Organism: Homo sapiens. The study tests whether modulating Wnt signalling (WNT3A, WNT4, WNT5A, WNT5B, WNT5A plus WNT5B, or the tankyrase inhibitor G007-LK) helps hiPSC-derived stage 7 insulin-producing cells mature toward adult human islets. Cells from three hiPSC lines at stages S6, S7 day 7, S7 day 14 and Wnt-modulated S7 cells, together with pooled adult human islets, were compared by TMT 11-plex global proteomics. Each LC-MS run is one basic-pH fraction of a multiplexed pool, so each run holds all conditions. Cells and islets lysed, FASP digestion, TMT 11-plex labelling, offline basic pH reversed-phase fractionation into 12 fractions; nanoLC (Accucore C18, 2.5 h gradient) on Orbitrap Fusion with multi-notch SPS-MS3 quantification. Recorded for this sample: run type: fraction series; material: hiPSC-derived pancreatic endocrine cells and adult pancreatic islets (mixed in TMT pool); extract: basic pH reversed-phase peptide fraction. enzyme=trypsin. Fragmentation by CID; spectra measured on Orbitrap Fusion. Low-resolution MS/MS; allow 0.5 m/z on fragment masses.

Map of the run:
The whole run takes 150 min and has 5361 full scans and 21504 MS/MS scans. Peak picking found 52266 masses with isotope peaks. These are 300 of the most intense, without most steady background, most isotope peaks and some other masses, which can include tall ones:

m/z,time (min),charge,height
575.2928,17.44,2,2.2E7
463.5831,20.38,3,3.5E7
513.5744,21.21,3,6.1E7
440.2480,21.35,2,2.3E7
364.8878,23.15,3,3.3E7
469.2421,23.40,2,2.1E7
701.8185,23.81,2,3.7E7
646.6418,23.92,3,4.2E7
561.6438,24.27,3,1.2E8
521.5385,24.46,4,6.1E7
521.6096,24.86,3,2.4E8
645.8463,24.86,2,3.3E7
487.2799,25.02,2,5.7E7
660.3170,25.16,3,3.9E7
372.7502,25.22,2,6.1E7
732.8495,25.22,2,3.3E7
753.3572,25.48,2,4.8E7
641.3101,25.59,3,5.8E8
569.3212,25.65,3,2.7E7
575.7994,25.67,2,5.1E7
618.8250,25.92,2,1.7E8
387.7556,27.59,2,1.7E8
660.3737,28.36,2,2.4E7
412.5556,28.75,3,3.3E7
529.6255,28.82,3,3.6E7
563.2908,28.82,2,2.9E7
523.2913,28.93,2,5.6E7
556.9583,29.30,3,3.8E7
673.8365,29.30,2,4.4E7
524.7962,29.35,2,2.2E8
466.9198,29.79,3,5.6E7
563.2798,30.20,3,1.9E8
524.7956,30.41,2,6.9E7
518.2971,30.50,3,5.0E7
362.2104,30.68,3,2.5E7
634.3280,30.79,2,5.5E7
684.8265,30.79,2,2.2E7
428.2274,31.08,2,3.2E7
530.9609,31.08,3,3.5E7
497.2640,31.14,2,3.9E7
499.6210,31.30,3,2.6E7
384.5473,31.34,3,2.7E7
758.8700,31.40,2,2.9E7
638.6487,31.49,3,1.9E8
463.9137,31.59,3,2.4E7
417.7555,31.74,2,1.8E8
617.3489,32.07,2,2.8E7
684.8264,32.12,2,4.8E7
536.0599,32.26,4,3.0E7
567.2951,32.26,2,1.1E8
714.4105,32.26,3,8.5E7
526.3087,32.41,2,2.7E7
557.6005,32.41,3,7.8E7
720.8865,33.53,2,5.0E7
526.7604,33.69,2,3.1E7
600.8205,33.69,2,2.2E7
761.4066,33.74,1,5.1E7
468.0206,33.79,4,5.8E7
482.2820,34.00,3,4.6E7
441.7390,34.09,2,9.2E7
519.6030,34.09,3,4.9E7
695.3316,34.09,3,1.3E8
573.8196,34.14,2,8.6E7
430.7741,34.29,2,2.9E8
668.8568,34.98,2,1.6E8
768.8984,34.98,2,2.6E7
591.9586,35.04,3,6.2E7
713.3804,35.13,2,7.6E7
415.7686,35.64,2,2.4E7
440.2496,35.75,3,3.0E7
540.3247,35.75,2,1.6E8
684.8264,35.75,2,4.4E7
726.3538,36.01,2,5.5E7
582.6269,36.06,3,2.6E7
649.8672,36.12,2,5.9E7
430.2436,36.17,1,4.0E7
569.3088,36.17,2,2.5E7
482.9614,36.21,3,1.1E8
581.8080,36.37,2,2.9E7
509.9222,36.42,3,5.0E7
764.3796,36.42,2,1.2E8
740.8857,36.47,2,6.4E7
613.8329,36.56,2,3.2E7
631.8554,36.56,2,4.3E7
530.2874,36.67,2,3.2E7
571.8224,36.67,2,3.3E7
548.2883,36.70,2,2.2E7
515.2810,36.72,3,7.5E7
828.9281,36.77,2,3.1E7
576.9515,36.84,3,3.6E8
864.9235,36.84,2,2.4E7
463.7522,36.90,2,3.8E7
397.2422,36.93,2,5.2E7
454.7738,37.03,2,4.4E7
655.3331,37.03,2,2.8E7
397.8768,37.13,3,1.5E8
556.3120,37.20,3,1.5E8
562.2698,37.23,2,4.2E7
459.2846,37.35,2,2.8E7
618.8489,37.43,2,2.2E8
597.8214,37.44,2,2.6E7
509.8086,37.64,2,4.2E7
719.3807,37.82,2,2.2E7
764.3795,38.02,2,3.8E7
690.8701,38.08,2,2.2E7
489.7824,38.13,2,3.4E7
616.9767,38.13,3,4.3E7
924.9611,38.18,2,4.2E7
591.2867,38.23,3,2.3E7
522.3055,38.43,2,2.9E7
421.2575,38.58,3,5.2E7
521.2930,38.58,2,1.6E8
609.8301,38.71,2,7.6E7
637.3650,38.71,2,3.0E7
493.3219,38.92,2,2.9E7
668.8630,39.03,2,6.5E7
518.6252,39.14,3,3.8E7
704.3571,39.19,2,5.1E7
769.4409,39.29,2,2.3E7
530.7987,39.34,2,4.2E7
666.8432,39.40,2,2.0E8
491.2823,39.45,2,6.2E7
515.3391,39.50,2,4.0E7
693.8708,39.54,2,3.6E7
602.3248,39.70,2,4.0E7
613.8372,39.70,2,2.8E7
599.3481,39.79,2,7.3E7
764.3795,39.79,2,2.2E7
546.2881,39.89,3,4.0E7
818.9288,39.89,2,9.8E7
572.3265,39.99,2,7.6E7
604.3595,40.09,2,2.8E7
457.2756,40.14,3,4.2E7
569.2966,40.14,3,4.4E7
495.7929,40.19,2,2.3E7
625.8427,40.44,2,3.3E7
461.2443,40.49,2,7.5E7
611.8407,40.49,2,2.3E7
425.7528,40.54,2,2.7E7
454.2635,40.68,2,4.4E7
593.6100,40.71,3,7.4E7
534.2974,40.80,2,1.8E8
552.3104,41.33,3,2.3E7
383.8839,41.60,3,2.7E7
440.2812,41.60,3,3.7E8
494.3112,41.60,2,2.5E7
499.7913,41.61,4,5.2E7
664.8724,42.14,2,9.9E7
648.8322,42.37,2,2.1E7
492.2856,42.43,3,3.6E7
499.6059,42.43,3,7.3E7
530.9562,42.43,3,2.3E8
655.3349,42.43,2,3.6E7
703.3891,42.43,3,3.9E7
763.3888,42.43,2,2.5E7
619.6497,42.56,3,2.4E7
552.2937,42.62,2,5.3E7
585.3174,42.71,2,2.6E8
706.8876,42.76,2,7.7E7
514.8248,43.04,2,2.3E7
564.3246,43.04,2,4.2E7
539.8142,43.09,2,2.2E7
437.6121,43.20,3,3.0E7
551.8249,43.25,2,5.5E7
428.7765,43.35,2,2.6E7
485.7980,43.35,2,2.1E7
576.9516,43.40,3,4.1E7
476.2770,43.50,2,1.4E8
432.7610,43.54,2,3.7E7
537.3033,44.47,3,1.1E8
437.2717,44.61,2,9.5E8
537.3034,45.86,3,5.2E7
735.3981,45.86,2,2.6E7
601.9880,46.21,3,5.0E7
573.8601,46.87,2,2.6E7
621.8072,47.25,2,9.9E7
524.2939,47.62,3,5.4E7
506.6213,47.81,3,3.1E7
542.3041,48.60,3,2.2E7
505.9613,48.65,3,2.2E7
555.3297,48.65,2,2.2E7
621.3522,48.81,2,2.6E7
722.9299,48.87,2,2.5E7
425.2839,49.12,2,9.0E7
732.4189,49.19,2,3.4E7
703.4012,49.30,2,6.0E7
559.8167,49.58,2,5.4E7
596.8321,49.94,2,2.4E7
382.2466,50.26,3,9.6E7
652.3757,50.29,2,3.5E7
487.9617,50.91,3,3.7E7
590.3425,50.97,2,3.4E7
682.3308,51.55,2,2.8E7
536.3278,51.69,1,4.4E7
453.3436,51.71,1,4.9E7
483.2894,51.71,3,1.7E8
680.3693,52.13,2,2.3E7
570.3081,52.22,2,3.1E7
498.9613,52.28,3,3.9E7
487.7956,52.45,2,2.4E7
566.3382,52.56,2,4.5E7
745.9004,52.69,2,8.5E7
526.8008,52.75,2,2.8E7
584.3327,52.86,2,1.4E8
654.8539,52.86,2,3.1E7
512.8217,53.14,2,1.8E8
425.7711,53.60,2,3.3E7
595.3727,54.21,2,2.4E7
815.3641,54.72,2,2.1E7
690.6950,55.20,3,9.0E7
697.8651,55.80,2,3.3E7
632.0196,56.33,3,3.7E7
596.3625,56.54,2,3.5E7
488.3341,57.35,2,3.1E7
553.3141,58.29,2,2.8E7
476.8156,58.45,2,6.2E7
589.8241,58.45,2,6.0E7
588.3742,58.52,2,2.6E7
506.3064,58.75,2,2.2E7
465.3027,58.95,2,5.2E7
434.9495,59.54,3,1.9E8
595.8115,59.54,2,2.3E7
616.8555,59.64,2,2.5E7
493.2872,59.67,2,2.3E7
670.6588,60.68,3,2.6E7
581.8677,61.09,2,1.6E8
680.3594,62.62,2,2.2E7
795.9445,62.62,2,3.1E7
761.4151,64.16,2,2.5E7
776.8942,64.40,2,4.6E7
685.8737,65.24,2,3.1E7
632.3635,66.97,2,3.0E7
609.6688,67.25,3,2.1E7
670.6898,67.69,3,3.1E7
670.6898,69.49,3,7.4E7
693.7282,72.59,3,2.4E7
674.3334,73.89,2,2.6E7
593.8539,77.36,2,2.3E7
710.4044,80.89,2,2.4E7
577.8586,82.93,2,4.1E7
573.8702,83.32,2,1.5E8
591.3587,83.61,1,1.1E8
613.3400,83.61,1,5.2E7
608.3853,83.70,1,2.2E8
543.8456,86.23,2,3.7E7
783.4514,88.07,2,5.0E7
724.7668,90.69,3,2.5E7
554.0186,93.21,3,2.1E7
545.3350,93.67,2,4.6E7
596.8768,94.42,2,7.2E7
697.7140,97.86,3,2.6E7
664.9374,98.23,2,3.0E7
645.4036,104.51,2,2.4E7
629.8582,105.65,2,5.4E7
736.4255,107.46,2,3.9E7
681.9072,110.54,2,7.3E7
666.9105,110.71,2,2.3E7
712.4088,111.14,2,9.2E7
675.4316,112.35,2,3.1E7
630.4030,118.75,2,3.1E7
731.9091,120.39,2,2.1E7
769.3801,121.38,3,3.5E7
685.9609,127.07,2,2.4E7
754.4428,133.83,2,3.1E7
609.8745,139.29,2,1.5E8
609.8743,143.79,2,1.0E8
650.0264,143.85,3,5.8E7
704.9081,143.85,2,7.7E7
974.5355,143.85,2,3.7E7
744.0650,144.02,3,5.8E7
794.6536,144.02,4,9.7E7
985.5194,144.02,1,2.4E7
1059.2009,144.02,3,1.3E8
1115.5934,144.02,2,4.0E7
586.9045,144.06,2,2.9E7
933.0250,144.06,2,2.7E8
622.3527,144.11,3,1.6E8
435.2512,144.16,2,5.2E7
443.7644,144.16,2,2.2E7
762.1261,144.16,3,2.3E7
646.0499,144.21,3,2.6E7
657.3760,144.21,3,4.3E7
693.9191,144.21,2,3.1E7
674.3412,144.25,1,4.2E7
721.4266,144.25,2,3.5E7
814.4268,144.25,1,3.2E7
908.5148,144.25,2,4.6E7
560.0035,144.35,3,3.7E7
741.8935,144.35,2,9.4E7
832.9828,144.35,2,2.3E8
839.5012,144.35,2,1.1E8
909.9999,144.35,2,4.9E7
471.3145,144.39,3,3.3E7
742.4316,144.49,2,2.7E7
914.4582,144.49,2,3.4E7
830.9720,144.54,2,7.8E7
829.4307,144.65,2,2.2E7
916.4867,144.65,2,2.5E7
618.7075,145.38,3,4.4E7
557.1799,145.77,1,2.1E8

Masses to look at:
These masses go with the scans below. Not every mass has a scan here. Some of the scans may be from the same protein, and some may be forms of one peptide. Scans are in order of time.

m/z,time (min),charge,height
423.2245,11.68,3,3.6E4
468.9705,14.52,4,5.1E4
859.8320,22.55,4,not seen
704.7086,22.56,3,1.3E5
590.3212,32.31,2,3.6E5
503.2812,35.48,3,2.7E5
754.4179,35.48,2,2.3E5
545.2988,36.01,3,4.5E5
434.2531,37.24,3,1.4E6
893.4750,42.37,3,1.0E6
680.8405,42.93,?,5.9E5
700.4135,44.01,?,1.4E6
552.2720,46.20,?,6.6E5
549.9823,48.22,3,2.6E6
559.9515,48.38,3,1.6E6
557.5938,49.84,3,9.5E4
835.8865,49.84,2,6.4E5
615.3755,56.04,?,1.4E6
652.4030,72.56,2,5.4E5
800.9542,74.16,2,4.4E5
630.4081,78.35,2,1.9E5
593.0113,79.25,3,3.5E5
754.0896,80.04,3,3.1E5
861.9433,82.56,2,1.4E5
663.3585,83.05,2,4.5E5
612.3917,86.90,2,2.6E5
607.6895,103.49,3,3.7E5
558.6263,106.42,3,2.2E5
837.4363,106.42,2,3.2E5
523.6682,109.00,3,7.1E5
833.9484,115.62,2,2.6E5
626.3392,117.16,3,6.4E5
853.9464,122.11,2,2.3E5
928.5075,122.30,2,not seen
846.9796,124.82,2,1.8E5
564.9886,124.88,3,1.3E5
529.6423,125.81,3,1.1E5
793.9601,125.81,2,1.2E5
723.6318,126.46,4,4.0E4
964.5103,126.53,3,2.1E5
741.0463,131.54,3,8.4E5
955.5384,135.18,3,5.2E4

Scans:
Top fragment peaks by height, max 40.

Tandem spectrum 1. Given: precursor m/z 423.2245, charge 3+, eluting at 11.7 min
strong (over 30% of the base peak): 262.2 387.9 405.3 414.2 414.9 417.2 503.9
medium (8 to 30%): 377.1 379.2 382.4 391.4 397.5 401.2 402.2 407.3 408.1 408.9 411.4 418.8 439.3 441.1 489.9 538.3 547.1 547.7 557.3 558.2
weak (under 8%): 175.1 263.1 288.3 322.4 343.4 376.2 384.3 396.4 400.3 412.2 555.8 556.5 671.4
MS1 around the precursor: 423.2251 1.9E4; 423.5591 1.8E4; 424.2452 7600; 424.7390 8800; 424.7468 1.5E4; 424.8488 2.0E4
Best hit: [+229.1629]-AREGSFESR
Conf.: very likely
From: 1-phosphatidylinositol 4,5-bisphosphate phosphodiesterase gamma-1 (PLCG1, P19174)
Matched peaks:
- 503.9: b7++
- 262.2: y2
- 417.2: prec-H2O+++
- 391.4: y3
- 439.3: b6++ or b2-H2O
- 538.3: y4
- 547.7: b8++
- 175.1: y1
- 322.4: b4++

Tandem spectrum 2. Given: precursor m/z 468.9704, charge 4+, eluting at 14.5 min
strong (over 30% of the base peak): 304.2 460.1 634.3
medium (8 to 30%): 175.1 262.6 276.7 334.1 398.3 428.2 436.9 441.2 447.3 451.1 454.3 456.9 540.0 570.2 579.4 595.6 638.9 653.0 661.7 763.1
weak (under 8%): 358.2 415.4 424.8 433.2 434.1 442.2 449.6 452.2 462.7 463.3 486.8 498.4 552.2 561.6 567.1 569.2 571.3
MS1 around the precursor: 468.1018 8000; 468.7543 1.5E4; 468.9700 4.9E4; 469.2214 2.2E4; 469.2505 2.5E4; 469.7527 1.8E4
Best hit: [+229.1629]-QGHDQMSSGFQHER
Conf.: near certain
From: Leucine zipper putative tumor suppressor 1 (LZTS1, Q9Y250)
Matched peaks:
- 304.2: y2
- 570.2: b9-H2O++
- 441.2: y3
- 398.3: b5++ or b2-NH3
- 579.4: b9++
- 661.7: y11++
- 540.0: y9++
- 334.1: b4++
- 653.0: b10++
- 276.7: b3++
- 175.1: y1
- 569.2: y4
- 442.2: y3 isotope
- 358.2: b1

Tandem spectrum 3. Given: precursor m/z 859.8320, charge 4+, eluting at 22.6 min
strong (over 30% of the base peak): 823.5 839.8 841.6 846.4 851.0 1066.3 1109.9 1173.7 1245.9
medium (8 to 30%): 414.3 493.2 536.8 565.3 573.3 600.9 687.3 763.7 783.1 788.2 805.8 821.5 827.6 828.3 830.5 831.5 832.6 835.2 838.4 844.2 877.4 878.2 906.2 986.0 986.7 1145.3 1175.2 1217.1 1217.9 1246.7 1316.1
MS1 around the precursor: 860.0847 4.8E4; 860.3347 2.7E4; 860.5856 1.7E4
Best hit: [+229.1629]-SAGGAGGTGTGSGASC[+57.0215]C[+57.0215]PC[+57.0215]C[+57.0215]C[+57.0215]C[+57.0215]C[+57.0215]GC[+57.0215]PDRPGR
Conf.: very likely
From: Transmembrane protein 121B (TMEM121B, Q9BXQ6)
Matched peaks:
- 1109.9: y17++
- 1173.7: y19++
- 1066.3: y16++
- 1245.9: y21++
- 1316.1: y23-H2O++
- 986.7: y15++
- 783.1: y19+++
- 1217.9: y20++
- 573.3: b5
- 1145.3: y18++
- 687.3: b7

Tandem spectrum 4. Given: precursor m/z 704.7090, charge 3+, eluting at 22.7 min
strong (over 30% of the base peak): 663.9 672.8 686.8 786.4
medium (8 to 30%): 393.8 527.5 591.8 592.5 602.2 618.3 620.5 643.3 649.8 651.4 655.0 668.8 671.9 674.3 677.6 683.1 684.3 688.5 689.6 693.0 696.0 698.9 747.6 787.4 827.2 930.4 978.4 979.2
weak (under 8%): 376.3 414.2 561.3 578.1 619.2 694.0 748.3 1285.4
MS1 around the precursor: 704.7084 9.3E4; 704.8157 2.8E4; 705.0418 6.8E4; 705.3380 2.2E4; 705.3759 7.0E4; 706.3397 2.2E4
Best hit: [+229.1629]-RSEPQPEEGSPAGGQK[+229.1629]
Conf.: near certain
From: DNA (cytosine-5)-methyltransferase 3A (DNMT3A, Q9Y6K1)
Matched peaks:
- 663.9: b10++
- 786.4: y6
- 618.3: y4
- 591.8: b8++
- 393.8: y6++
- 527.5: b7++
- 930.4: y8
- 620.5: b9++
- 643.3: y11++
- 827.2: b5
- 655.0: b10-H2O++
- 602.2: b3
- 787.4: y6 isotope
- 376.3: y1
- 748.3: b12++
- 561.3: y3
- 414.2: b5++
- 619.2: y4 isotope
- 1285.4: y11

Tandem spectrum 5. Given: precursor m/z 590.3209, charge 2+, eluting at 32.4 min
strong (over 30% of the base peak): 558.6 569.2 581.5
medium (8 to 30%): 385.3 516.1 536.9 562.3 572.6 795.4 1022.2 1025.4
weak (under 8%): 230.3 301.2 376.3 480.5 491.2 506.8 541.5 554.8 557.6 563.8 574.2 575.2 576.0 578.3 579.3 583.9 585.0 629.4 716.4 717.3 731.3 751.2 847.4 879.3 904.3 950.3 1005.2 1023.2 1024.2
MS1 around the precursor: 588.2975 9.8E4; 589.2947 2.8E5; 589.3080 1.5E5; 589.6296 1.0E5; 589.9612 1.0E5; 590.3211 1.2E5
Best hit: [+229.1629]-AQSLSMGTR
Conf.: near certain
From: Alpha-aminoadipic semialdehyde synthase, mitochondrial (AASS, Q9UDR5)
Matched peaks:
- 581.5: prec-H2O++
- 516.1: b3
- 879.3: y8
- 716.4: b5
- 629.4: b4
- 847.4: b6
- 751.2: y7
- 301.2: b1
- 376.3: y7++
- 904.3: b7
- 717.3: b5 isotope

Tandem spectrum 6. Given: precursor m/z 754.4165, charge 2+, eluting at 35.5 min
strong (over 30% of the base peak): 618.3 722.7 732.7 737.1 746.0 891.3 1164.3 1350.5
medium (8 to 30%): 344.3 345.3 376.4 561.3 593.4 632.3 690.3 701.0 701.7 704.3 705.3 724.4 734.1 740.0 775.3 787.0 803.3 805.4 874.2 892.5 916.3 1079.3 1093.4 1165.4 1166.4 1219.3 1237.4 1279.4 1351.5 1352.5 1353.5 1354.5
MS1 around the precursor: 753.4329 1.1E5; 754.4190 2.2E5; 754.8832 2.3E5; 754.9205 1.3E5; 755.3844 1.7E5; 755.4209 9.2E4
Best hit: [+229.1629]-NSC[+57.0215]LATANAK[+229.1629]
Conf.: near certain
From: Zinc finger protein 318 (ZNF318, Q5VUA4)
Matched peaks:
- 1164.3: y9
- 561.3: y3
- 704.3: b4
- 376.4: y1
- 344.3: b1
- 775.3: b5
- 632.3: y4
- 1165.4: y9 isotope

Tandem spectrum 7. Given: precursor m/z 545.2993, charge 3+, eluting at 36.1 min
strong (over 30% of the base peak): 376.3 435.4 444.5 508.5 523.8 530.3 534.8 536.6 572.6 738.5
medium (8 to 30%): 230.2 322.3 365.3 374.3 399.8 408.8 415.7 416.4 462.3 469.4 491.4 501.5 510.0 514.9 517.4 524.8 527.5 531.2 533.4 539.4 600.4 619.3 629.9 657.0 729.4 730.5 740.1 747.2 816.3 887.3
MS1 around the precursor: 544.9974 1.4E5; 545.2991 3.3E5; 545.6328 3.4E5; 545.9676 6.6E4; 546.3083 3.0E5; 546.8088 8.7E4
Best hit: unidentified

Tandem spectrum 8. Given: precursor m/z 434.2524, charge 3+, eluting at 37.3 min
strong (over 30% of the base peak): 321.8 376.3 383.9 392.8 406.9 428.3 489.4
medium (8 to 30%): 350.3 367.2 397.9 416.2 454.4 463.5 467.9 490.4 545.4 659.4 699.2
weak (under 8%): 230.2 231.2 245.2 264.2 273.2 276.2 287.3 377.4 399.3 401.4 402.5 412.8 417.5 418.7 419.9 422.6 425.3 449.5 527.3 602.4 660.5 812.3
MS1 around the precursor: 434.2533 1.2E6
Best hit: [+229.1629]-HC[+57.0215]N[+0.9840]GILK[+229.1629]
Conf.: near certain
From: Bromodomain-containing protein 2 (BRD2, P25440)
Matched peaks:
- 406.9: b5++
- 489.4: y2
- 321.8: b3++
- 376.3: y1
- 428.3: prec-H2O+++
- 350.3: b4++
- 659.4: y4
- 463.5: b6++
- 397.9: b5-H2O++
- 467.9: y6++
- 490.4: y2 isotope
- 367.2: b1
- 454.4: b6-H2O++
- 699.2: b4
- 602.4: y3
- 245.2: y2++
- 660.5: y4 isotope
- 377.4: y1 isotope
- 812.3: b5
- 264.2: b2++
- 527.3: b2

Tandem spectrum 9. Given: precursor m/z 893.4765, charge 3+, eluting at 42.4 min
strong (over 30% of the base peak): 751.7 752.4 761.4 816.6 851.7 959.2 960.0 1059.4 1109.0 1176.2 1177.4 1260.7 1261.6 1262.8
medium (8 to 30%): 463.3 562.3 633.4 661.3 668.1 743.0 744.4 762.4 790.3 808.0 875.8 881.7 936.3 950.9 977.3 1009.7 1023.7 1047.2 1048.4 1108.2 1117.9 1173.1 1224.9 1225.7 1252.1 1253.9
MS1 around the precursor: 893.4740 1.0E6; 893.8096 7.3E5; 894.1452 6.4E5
Best hit: [+229.1629]-SQSEEQEEPAK[+229.1629]TDQAVSK[+229.1629]
Conf.: near certain
From: Calcium-independent phospholipase A2-gamma (PNPLA8, Q9NP80)
Matched peaks:
- 752.4: y10++
- 959.2: b13++
- 761.4: y5
- 1176.2: b8
- 851.7: b11++
- 816.6: y11++
- 1109.0: b16++
- 1059.4: b15++
- 743.0: y10-H2O++
- 744.4: y5-NH3
- 463.3: y2
- 1009.7: y14++
- 790.3: b5
- 1023.7: b14++
- 977.3: y7
- 668.1: y8++
- 762.4: y5 isotope
- 661.3: b4
- 633.4: y4
- 562.3: y3
- 1117.9: y16++

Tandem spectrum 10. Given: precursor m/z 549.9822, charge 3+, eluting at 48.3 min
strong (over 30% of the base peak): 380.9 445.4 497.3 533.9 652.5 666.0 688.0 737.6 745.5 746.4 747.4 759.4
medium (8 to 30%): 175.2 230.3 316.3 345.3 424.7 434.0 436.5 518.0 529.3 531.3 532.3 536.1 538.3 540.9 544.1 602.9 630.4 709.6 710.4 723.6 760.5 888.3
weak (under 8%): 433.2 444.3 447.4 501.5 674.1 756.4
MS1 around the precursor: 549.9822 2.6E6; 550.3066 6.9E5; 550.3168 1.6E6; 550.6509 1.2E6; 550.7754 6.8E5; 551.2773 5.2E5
Best hit: [+229.1629]-DVSVEEEK[+229.1629]VR
Conf.: near certain
From: Cytochrome b-245 chaperone 1 (CYBC1, Q9BQA9)
Matched peaks:
- 737.6: b9++
- 445.4: y5++
- 688.0: b8++
- 652.5: y9++
- 759.4: b5
- 544.1: prec-H2O+++
- 602.9: y8++
- 630.4: b4
- 316.3: y3++
- 888.3: b6
- 345.3: b1
- 531.3: b3
- 175.2: y1
- 444.3: b2

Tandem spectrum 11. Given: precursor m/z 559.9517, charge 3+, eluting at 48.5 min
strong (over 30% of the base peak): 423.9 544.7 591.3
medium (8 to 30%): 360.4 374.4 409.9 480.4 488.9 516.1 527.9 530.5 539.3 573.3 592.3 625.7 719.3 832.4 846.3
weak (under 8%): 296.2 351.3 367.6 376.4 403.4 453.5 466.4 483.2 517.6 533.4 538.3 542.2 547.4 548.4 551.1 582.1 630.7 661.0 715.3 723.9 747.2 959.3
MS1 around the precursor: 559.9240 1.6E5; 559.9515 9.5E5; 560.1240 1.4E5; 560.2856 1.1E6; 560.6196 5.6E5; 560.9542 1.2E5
Best hit: [+229.1629]-HC[+57.0215]GYVLQPSTMR
Conf.: near certain
From: 1-phosphatidylinositol 4,5-bisphosphate phosphodiesterase gamma-1 (PLCG1, P19174)
Matched peaks:
- 544.7: b7++
- 591.3: y5
- 423.9: b5++
- 480.4: b6++
- 719.3: y6
- 374.4: b4++
- 592.3: y5 isotope
- 832.4: y7
- 360.4: y6++
- 573.3: y5-H2O
- 846.3: b5
- 296.2: y5++
- 466.4: y8++
- 747.2: b4
- 959.3: b6

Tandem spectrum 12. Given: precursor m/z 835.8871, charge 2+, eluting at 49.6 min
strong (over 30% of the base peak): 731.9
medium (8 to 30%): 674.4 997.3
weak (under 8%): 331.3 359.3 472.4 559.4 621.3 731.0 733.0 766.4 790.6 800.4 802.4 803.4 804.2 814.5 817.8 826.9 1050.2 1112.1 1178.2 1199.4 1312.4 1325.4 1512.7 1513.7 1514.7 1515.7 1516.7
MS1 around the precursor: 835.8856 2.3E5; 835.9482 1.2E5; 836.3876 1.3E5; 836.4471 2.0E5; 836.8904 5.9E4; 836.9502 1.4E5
Best hit: [+229.1629]-ELSDSC[+57.0215]EGAFGGGR
Conf.: near certain
From: Serine/threonine-protein kinase WNK2 (WNK2, Q9Y3S1)
Matched peaks:
- 997.3: y10
- 674.4: b4
- 621.3: y7
- 826.9: prec-H2O++
- 1050.2: b7
- 1199.4: y12
- 1312.4: y13
- 359.3: b1
- 1178.2: b9
- 1325.4: b10

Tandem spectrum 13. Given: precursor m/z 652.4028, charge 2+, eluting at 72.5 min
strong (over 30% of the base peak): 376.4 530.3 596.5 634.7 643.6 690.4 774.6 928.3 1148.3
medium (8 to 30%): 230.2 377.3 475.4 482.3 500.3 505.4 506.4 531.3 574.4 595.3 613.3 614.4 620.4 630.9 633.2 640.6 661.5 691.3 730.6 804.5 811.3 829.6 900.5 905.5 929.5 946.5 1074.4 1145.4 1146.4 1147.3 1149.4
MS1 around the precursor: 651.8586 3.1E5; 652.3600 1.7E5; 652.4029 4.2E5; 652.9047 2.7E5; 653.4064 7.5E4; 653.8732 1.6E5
Best hit: [+229.1629]-GAGDLSVVK[+229.1629]
Conf.: near certain
From: Peroxisomal trans-2-enoyl-CoA reductase (PECR, Q9BY49)
Matched peaks:
- 774.6: y5
- 530.3: b4
- 643.6: prec-H2O++
- 376.4: y1
- 475.4: y2
- 829.6: b7
- 574.4: y3
- 946.5: y7
- 900.5: a8
- 661.5: y4
- 531.3: b4 isotope
- 377.3: y1 isotope

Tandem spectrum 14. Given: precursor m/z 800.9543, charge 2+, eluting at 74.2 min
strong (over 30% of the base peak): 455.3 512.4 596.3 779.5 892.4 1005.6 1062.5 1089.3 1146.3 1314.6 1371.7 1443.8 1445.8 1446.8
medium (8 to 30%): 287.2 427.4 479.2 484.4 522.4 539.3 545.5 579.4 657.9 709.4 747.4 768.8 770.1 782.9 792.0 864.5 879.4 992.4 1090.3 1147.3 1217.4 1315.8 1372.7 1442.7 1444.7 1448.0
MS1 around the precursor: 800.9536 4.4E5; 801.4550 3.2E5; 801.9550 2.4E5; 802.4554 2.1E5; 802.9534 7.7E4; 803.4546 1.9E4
Best hit: [+229.1629]-GPAGPP[+15.9949]GLLGPP[+15.9949]GPR
Conf.: likely
From: Collagen alpha-1(XXVI) chain (COL26A1, Q96A83), if the peptide is right
Matched peaks:
- 1089.3: y11
- 1062.5: b10
- 512.4: b4
- 1314.6: y14
- 1146.3: y12
- 1005.6: b9
- 779.5: b7
- 892.4: b8
- 455.3: b3
- 596.3: y6
- 992.4: y10
- 792.0: prec-H2O++
- 1090.3: y11 isotope
- 427.4: a3
- 287.2: b1
- 539.3: y5
- 522.4: y5-NH3
- 709.4: y7
- 864.5: a8
- 1147.3: y12 isotope
- 545.5: y11++
- 657.9: y14++
- 484.4: a4
- 879.4: y9

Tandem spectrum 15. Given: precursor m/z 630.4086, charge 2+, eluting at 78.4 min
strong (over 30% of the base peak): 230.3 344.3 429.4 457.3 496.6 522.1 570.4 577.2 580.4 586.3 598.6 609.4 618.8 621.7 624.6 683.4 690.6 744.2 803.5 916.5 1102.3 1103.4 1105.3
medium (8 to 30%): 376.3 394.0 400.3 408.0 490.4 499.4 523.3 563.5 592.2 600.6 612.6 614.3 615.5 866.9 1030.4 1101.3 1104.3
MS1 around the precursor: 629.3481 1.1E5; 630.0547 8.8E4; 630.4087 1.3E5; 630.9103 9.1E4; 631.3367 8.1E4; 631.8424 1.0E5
Best hit: [+229.1629]-NLILNSK[+229.1629]
Conf.: toss-up
Runners-up: [+229.1629]-NIILSNK[+229.1629] (long shot)
More than one peptide fits the precursor and some of the fragments.
Matched peaks (best match):
- 690.6: y4
- 577.2: y3
- 621.7: prec-H2O++
- 803.5: y5
- 570.4: b3
- 457.3: b2
- 344.3: b1
- 683.4: b4
- 916.5: y6
- 429.4: a2
- 376.3: y1

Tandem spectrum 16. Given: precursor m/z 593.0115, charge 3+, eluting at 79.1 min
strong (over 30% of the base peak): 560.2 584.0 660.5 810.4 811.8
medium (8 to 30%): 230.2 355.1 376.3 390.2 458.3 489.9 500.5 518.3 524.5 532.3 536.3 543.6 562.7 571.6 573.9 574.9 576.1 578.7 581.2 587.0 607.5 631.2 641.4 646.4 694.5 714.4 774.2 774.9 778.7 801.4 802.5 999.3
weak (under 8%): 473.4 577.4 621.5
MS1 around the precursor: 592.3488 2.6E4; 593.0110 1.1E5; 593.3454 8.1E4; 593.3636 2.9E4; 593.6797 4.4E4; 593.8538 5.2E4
Best hit: [+229.1629]-C[+57.0215]QIFPSK[+229.1629]PVSR
Conf.: near certain
From: Protein cereblon (CRBN, Q96SW2)
Matched peaks:
- 660.5: b7++
- 500.5: y7++
- 518.3: b2
- 573.9: y8++
- 694.5: y10++
- 458.3: y4
- 390.2: b1
- 621.5: y9-H2O++

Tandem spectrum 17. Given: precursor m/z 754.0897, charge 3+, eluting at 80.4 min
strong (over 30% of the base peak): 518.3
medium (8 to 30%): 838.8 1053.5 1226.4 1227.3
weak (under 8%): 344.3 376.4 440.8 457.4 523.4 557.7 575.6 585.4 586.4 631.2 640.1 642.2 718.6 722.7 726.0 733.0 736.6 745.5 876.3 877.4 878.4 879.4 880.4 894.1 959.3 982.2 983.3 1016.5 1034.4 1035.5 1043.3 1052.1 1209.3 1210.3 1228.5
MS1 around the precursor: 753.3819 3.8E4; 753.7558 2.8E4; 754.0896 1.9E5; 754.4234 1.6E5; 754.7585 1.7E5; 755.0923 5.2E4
Best hit: [+229.1629]-NLQPQGDEDPGK[+229.1629]FK[+229.1629]
Conf.: near certain
From: TBC1 domain family member 9B (TBC1D9B, Q66K14)
Matched peaks:
- 518.3: y5++
- 1226.4: b9
- 838.8: y11++
- 1227.3: b9 isotope
- 585.4: b3
- 982.2: b7
- 586.4: b3 isotope
- 1034.4: y5
- 983.3: b7 isotope

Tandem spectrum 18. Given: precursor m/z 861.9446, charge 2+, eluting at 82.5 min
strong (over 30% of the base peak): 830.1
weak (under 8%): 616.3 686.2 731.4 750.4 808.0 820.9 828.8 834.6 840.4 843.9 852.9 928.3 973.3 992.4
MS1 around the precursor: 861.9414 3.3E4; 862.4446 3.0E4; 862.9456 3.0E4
Best hit: [+229.1629]-QEEDLETM[+15.9949]TILR
Conf.: very likely
From: Optineurin (OPTN, Q96CV9)
Matched peaks:
- 731.4: b4
- 852.9: prec-H2O++
- 992.4: y8
- 973.3: b6
- 616.3: b3

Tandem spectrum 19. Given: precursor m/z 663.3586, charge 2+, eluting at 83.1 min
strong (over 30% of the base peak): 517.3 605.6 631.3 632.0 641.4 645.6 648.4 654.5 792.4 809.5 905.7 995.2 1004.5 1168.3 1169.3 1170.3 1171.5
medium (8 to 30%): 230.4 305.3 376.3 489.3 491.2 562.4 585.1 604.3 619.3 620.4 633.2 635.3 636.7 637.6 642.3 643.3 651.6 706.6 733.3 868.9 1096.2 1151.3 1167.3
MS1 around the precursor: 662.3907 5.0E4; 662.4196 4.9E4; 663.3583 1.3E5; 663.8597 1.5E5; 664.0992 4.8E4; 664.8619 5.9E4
Best hit: [+229.1629]-TGESGMIVFR
Conf.: near certain
From: Aryl hydrocarbon receptor (AHR, P35869)
Matched peaks:
- 654.5: prec-H2O++
- 905.7: b7
- 1004.5: b8
- 792.4: b6
- 809.5: y7
- 995.2: y9
- 517.3: b3
- 604.3: b4
- 305.3: y2-NH3
- 489.3: a3

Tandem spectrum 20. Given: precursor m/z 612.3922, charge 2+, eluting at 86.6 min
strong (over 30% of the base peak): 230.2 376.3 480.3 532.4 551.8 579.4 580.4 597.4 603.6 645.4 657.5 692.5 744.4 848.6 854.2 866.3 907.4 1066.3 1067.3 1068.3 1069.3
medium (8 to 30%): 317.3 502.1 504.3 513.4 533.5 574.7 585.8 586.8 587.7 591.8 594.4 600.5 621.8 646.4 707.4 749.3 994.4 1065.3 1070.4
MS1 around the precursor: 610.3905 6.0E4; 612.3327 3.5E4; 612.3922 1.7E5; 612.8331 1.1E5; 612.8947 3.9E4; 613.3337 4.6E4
Best hit: [+229.1629]-SYVLGVK[+229.1629]
Conf.: near certain
From: Zinc finger protein 618 (ZNF618, Q5T7W0)
Matched peaks:
- 579.4: b3
- 645.4: y4
- 532.4: y3
- 376.3: y1
- 603.6: prec-H2O++
- 692.5: b4
- 480.3: b2
- 848.6: b6
- 580.4: b3 isotope
- 744.4: y5
- 907.4: y6
- 749.3: b5
- 317.3: b1
- 533.5: y3 isotope
- 646.4: y4 isotope

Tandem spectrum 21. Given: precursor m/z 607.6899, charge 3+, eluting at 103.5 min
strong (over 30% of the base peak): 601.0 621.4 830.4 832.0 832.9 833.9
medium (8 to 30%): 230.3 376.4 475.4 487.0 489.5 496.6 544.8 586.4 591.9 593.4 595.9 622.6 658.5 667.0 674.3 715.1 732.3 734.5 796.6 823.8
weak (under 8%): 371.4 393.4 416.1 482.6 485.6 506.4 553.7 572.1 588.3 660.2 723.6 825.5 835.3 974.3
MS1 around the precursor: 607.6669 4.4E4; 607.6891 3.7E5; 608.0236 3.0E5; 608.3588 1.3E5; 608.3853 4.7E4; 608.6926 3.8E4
Best hit: [+229.1629]-YIDITRPEEVK[+229.1629]
Conf.: near certain
From: Reticulon-1 (RTN1, Q16799)
Matched peaks:
- 601.0: y8++
- 621.4: b3
- 830.4: y5
- 496.6: b6++
- 376.4: y1
- 674.3: b9++
- 715.1: y10++
- 475.4: y2
- 593.4: a3
- 586.4: y3-H2O
- 658.5: y9++
- 734.5: b4
- 591.9: y8-H2O++
- 723.6: b10++
- 416.1: y5++
- 393.4: b1
- 506.4: b2
- 835.3: b5

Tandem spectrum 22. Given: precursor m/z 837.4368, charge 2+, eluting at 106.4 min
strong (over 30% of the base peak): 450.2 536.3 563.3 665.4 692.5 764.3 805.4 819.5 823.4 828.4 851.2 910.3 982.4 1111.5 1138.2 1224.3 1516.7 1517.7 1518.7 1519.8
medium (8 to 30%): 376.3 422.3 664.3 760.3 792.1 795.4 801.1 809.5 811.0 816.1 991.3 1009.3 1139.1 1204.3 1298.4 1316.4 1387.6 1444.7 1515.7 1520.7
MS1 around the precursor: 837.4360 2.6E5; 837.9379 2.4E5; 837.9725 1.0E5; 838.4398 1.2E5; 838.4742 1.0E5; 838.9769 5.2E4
Best hit: [+229.1629]-GYLEMSVEC[+57.0215]K[+229.1629]
Conf.: near certain
From: Remodeling and spacing factor 1 (RSF1, Q96T23)
Matched peaks:
- 692.5: b4
- 982.4: y6
- 665.4: y3
- 536.3: y2
- 851.2: y5
- 1111.5: y7
- 828.4: prec-H2O++
- 823.4: b5
- 450.2: b2
- 1224.3: y8
- 764.3: y4
- 563.3: b3
- 910.3: b6
- 376.3: y1
- 1009.3: b7
- 422.3: a2
- 991.3: b7-H2O
- 1298.4: b9
- 664.3: a4
- 795.4: a5
- 1387.6: y9

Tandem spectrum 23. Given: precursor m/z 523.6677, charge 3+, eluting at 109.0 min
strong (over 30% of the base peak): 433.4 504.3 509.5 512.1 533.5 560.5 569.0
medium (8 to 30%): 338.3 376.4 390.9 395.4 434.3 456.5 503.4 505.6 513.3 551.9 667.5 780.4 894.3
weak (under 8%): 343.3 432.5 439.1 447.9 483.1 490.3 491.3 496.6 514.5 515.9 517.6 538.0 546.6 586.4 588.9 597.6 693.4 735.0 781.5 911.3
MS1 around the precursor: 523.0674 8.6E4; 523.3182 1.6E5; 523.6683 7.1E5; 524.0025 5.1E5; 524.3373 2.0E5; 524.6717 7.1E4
Best hit: [+229.1629]-LPNLLGRAEK[+229.1629]
Conf.: toss-up
Runners-up: [+229.1629]-LPARLVADQK[+229.1629] (long shot)
More than one peptide fits the precursor and some of the fragments.
Matched peaks (best match):
- 780.4: b5
- 667.5: b4
- 376.4: y1
- 395.4: y5++
- 390.9: b5++
- 597.6: b9++
- 781.5: b5 isotope
- 343.3: b1

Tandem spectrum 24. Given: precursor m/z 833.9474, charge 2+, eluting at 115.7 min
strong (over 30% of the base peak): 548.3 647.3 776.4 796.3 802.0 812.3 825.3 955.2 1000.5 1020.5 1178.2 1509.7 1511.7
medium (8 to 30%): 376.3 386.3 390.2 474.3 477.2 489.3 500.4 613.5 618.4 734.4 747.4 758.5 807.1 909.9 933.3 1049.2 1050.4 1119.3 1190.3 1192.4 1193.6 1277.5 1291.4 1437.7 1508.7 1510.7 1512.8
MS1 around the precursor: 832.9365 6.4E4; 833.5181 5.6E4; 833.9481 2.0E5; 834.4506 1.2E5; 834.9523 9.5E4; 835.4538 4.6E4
Best hit: [+229.1629]-C[+57.0215]SAVSWEELK[+229.1629]
Conf.: near certain
From: Mitogen-activated protein kinase kinase kinase 4 (MAP3K4, Q9Y6R4)
Matched peaks:
- 1020.5: y6
- 825.3: prec-H2O++
- 647.3: b4
- 548.3: b3
- 489.3: y2
- 1277.5: y9
- 618.4: y3
- 933.3: y5
- 376.3: y1
- 734.4: b5
- 747.4: y4
- 1291.4: b9
- 477.2: b2
- 390.2: b1

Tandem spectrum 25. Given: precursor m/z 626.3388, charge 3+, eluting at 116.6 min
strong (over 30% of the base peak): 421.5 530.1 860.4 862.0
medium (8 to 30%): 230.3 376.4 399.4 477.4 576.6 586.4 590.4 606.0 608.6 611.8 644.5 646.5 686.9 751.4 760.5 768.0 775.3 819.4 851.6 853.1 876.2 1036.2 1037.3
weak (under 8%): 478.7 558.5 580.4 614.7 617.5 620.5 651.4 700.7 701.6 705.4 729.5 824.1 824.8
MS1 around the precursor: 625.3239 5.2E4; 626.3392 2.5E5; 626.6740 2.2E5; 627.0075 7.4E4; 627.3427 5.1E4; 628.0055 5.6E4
Best hit: [+229.1629]-LNESTFDTQITK[+229.1629] with a sodium ion in place of a proton (+21.982 Da); the site is not settled
Conf.: very likely
From: DNA-dependent protein kinase catalytic subunit (PRKDC, P78527)
Matched peaks:
- 530.1: b7++
- 477.4: y2
- 646.5: y9++
- 376.4: y1
- 819.4: y5
- 768.0: y11++
- 644.5: b9++
- 586.4: b3
- 751.4: b11++
- 590.4: y3
- 478.7: y6++
- 580.4: b8++
- 620.5: prec-H2O+++
- 558.5: a3

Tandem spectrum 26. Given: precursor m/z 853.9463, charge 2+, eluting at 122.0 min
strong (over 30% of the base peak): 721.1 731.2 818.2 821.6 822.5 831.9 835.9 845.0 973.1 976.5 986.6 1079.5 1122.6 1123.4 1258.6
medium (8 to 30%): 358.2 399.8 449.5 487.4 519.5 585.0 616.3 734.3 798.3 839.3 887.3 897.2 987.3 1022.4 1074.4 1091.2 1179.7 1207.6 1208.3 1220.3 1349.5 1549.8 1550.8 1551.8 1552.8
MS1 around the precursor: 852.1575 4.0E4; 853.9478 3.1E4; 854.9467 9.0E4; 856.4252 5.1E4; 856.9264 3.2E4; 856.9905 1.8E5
Against scan 18, this peptide measures about 16.00 Da lighter. Shared peaks include scan 18's b4 and b6. Shifted by that mass: scan 18's y8 to 976.5.
Best hit: [+229.1629]-QEEDLETMTILR
Conf.: near certain
From: Optineurin (OPTN, Q96CV9)
Matched peaks:
- 976.5: y8
- 731.2: b4
- 845.0: prec-H2O++
- 973.1: b6
- 734.3: y6
- 1349.5: y11
- 1220.3: y10
- 1091.2: y9
- 1074.4: b7
- 487.4: b2
- 616.3: b3 or y5-NH3
- 358.2: b1

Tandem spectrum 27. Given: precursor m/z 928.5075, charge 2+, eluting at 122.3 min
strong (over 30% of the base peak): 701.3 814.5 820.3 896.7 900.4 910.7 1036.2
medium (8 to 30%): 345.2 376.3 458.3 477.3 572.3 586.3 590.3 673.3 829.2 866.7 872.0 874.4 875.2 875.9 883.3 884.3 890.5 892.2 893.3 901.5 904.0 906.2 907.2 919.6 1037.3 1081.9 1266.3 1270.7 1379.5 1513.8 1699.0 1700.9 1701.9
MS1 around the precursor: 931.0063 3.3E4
Against scan 25, this peptide measures about 20.99 Da lighter. Recurring here: scan 25's b3, y1, y2 and y3.
Best hit: [+229.1629]-LNESTFDTQ[+0.9840]ITK[+229.1629]
Conf.: very likely
From: DNA-dependent protein kinase catalytic subunit (PRKDC, P78527)
Matched peaks:
- 820.3: y5
- 919.6: prec-H2O++
- 572.3: y3-H2O
- 1270.7: y9
- 673.3: b4
- 586.3: b3
- 590.3: y3
- 477.3: y2
- 376.3: y1
- 1513.8: y11
- 1379.5: b10

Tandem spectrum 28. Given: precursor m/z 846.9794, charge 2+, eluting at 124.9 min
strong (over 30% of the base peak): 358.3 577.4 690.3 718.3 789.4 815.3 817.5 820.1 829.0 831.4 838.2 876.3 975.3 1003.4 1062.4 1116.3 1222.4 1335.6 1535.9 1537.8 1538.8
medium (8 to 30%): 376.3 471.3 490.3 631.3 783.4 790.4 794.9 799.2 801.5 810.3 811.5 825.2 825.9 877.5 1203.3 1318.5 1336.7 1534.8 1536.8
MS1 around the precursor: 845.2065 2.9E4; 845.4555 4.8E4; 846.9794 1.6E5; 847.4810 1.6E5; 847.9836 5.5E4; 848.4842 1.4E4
Best hit: [+229.1629]-QLC[+57.0215]SVWISNK[+229.1629]
Conf.: near certain
From: Gamma-tubulin complex component 2 (TUBGCP2, Q9BSJ2)
Matched peaks:
- 876.3: y5
- 817.5: b5
- 577.4: y3
- 838.2: prec-H2O++
- 1003.4: b6
- 1335.6: y9
- 690.3: y4
- 1116.3: b7
- 1222.4: y8
- 1062.4: y7
- 718.3: b4
- 358.3: b1 or y1-H2O
- 975.3: y6
- 376.3: y1
- 471.3: b2
- 799.2: b5-H2O
- 631.3: b3
- 1336.7: y9 isotope
- 490.3: y2
- 1318.5: y9-NH3
- 1203.3: b8

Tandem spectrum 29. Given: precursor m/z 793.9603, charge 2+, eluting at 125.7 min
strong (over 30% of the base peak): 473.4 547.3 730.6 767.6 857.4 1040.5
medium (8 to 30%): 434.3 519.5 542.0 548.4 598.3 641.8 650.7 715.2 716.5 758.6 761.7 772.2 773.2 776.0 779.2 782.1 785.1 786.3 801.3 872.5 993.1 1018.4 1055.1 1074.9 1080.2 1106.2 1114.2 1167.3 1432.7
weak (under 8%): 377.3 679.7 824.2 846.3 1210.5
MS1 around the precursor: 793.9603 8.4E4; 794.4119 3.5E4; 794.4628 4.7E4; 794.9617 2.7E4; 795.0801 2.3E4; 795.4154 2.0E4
Best hit: [+229.1629]-FGLPAAAPC[+57.0215]PK[+229.1629]
Conf.: near certain
From: Cadherin EGF LAG seven-pass G-type receptor 2 (CELSR2, Q9HCU4)
Matched peaks:
- 1040.5: y8
- 730.6: y4
- 547.3: b3
- 857.4: b7
- 473.4: y2
- 434.3: b2
- 519.5: a3
- 715.2: b5
- 785.1: prec-H2O++
- 872.5: y6
- 786.3: b6
- 801.3: y5
- 548.4: b3 isotope
- 1210.5: y10
- 377.3: b1

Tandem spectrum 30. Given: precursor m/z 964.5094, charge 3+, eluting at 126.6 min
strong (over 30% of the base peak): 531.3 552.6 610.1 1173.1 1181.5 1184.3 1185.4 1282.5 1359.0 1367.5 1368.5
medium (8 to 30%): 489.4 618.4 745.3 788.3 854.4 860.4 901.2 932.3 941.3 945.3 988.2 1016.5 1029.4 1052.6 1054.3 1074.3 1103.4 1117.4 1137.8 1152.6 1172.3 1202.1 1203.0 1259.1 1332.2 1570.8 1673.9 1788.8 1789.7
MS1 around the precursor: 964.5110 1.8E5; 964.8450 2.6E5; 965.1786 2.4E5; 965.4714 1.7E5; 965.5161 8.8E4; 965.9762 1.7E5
Best hit: [+229.1629]-VSDQELQSANASVDDSRLEELK[+229.1629]
Conf.: near certain
From: Ubiquitin-like modifier-activating enzyme 1 (UBA1, P22314)
Matched peaks:
- 552.6: y7++
- 1181.5: y19++
- 1282.5: y21++
- 531.3: b3
- 610.1: y8++
- 745.3: y18+++
- 932.3: y15++
- 788.3: b5
- 1202.1: b20++
- 1789.7: b15 isotope
- 1052.6: y17++
- 1137.8: b19++
- 1172.3: y19-H2O++
- 1788.8: b15
- 489.4: y2
- 1029.4: b7
- 901.2: b6
- 1117.4: y18++
- 1103.4: y7
- 1259.1: b21++
- 618.4: y3
- 1016.5: y6 or b17++
- 1673.9: b14
- 860.4: y5

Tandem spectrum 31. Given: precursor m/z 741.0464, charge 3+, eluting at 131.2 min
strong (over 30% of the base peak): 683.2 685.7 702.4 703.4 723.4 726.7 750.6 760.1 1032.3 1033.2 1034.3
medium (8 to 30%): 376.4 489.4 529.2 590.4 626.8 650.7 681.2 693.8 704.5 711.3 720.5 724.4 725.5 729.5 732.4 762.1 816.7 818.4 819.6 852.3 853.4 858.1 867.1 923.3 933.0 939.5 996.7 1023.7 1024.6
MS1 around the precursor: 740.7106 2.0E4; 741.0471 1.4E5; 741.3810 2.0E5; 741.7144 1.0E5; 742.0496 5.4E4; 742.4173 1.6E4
Best hit: [+229.1629]-NYTDEAIETDDLTIK[+229.1629], carrying a sodium ion in place of a proton (+21.982 Da) at an undetermined site
Conf.: very likely
From: Proteasome subunit alpha type-7 (PSMA7, O14818)
Matched peaks:
- 760.1: b11++
- 1034.3: y7
- 703.4: y4
- 723.4: b4
- 685.7: y10++
- 702.4: b10++
- 818.4: y5
- 724.4: b4 isotope
- 858.1: y13++ or b13-H2O++
- 376.4: y1
- 704.5: y4 isotope
- 923.3: b6 or b14++
- 939.5: y14++
- 590.4: y3
- 852.3: b5
- 867.1: b13++
- 816.7: b12++
- 489.4: y2

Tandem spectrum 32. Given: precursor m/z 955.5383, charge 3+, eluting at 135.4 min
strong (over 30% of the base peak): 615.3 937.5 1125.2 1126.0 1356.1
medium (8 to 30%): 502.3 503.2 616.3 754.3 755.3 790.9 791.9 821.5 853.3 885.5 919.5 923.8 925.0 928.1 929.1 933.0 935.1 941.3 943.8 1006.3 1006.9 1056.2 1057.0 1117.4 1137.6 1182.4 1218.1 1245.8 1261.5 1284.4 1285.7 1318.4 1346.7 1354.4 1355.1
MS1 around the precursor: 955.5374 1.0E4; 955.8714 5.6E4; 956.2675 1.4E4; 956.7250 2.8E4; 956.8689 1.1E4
Best hit: [+229.1629]-NSAIPSELNEK[+229.1629]QELVYTNK[+229.1629]
Conf.: near certain
From: Optineurin (OPTN, Q96CV9)
Matched peaks:
- 1126.0: y15++
- 615.3: b4
- 502.3: b3
- 754.3: y4
- 1056.2: b15++
- 1261.5: y18++
- 1006.9: b14++
- 790.9: y9++
- 1182.4: y16++
- 755.3: y4 isotope
- 616.3: b4 isotope
- 821.5: b11++
- 853.3: y5
- 1137.6: b16++ or b9-H2O
- 1218.1: y17++
- 1284.4: b10
- 885.5: b12++
- 503.2: b3 isotope

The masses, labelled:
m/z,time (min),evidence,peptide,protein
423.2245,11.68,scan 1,[+229.1629]-AREGSFESR,PLCG1
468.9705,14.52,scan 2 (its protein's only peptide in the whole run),[+229.1629]-QGHDQMSSGFQHER,LZTS1 (rests on one peptide)
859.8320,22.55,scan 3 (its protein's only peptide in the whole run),[+229.1629]-SAGGAGGTGTGSGASC[+57.0215]C[+57.0215]PC[+57.0215]C[+57.0215]C[+57.0215]C[+57.0215]C[+57.0215]GC[+57.0215]PDRPGR,TMEM121B (rests on one peptide)
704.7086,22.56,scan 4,[+229.1629]-RSEPQPEEGSPAGGQK[+229.1629],DNMT3A
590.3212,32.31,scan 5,[+229.1629]-AQSLSMGTR,AASS
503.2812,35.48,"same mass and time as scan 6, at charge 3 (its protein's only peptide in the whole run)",[+229.1629]-NSC[+57.0215]LATANAK[+229.1629],ZNF318 (rests on one peptide)
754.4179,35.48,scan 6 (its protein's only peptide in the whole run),[+229.1629]-NSC[+57.0215]LATANAK[+229.1629],ZNF318 (rests on one peptide)
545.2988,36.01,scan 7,not assigned,-
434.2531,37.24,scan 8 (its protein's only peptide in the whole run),[+229.1629]-HC[+57.0215]N[+0.9840]GILK[+229.1629],BRD2 (rests on one peptide)
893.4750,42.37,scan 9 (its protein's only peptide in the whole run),[+229.1629]-SQSEEQEEPAK[+229.1629]TDQAVSK[+229.1629],PNPLA8 (rests on one peptide)
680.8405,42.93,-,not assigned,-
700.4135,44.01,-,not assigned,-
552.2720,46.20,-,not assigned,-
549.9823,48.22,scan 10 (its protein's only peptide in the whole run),[+229.1629]-DVSVEEEK[+229.1629]VR,CYBC1 (rests on one peptide)
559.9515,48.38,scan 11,[+229.1629]-HC[+57.0215]GYVLQPSTMR,PLCG1
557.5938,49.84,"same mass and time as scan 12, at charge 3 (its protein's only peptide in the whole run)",[+229.1629]-ELSDSC[+57.0215]EGAFGGGR,WNK2 (rests on one peptide)
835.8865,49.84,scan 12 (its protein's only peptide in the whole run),[+229.1629]-ELSDSC[+57.0215]EGAFGGGR,WNK2 (rests on one peptide)
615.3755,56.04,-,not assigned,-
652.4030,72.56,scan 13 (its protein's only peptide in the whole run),[+229.1629]-GAGDLSVVK[+229.1629],PECR (rests on one peptide)
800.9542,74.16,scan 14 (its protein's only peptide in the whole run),[+229.1629]-GPAGPP[+15.9949]GLLGPP[+15.9949]GPR (uncertain),"COL26A1, if the peptide is right (rests on one peptide)"
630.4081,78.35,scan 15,[+229.1629]-NLILNSK[+229.1629] (only a guess),-
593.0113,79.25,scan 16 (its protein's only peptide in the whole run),[+229.1629]-C[+57.0215]QIFPSK[+229.1629]PVSR,CRBN (rests on one peptide)
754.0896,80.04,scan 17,[+229.1629]-NLQPQGDEDPGK[+229.1629]FK[+229.1629],TBC1D9B
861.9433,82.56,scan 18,[+229.1629]-QEEDLETM[+15.9949]TILR,OPTN
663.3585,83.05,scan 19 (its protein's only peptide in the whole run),[+229.1629]-TGESGMIVFR,AHR (rests on one peptide)
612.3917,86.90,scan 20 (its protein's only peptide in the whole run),[+229.1629]-SYVLGVK[+229.1629],ZNF618 (rests on one peptide)
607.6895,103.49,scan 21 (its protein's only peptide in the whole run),[+229.1629]-YIDITRPEEVK[+229.1629],RTN1 (rests on one peptide)
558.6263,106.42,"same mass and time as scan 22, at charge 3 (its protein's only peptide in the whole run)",[+229.1629]-GYLEMSVEC[+57.0215]K[+229.1629],RSF1 (rests on one peptide)
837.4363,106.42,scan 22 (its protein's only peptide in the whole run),[+229.1629]-GYLEMSVEC[+57.0215]K[+229.1629],RSF1 (rests on one peptide)
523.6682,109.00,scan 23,[+229.1629]-LPNLLGRAEK[+229.1629] (only a guess),-
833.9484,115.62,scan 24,[+229.1629]-C[+57.0215]SAVSWEELK[+229.1629],MAP3K4
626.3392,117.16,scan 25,"[+229.1629]-LNESTFDTQITK[+229.1629], carrying a sodium ion in place of a proton (+21.982 Da) at an undetermined site",PRKDC
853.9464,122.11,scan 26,[+229.1629]-QEEDLETMTILR,OPTN
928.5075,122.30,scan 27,[+229.1629]-LNESTFDTQ[+0.9840]ITK[+229.1629],PRKDC
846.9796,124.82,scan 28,[+229.1629]-QLC[+57.0215]SVWISNK[+229.1629],TUBGCP2
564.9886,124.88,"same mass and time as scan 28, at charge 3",[+229.1629]-QLC[+57.0215]SVWISNK[+229.1629],TUBGCP2
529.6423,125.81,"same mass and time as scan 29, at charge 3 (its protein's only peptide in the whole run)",[+229.1629]-FGLPAAAPC[+57.0215]PK[+229.1629],CELSR2 (rests on one peptide)
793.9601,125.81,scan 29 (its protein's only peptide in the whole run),[+229.1629]-FGLPAAAPC[+57.0215]PK[+229.1629],CELSR2 (rests on one peptide)
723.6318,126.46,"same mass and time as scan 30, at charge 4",[+229.1629]-VSDQELQSANASVDDSRLEELK[+229.1629],UBA1
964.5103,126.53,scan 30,[+229.1629]-VSDQELQSANASVDDSRLEELK[+229.1629],UBA1
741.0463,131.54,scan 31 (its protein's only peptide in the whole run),"[+229.1629]-NYTDEAIETDDLTIK[+229.1629] plus a sodium ion in place of a proton (+21.982 Da), site not determined",PSMA7 (rests on one peptide)
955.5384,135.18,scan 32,[+229.1629]-NSAIPSELNEK[+229.1629]QELVYTNK[+229.1629],OPTN

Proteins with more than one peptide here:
- Scans 1 and 11: 2 peptides of 1-phosphatidylinositol 4,5-bisphosphate phosphodiesterase gamma-1 (PLCG1, P19174). These scans cover residues 1059-1070 and 1244-1252 of its 1290 residues.
- Scans 18, 26 and 32: 2 peptides of Optineurin (OPTN, Q96CV9). These scans cover residues 341-359 and 454-465 of its 577 residues.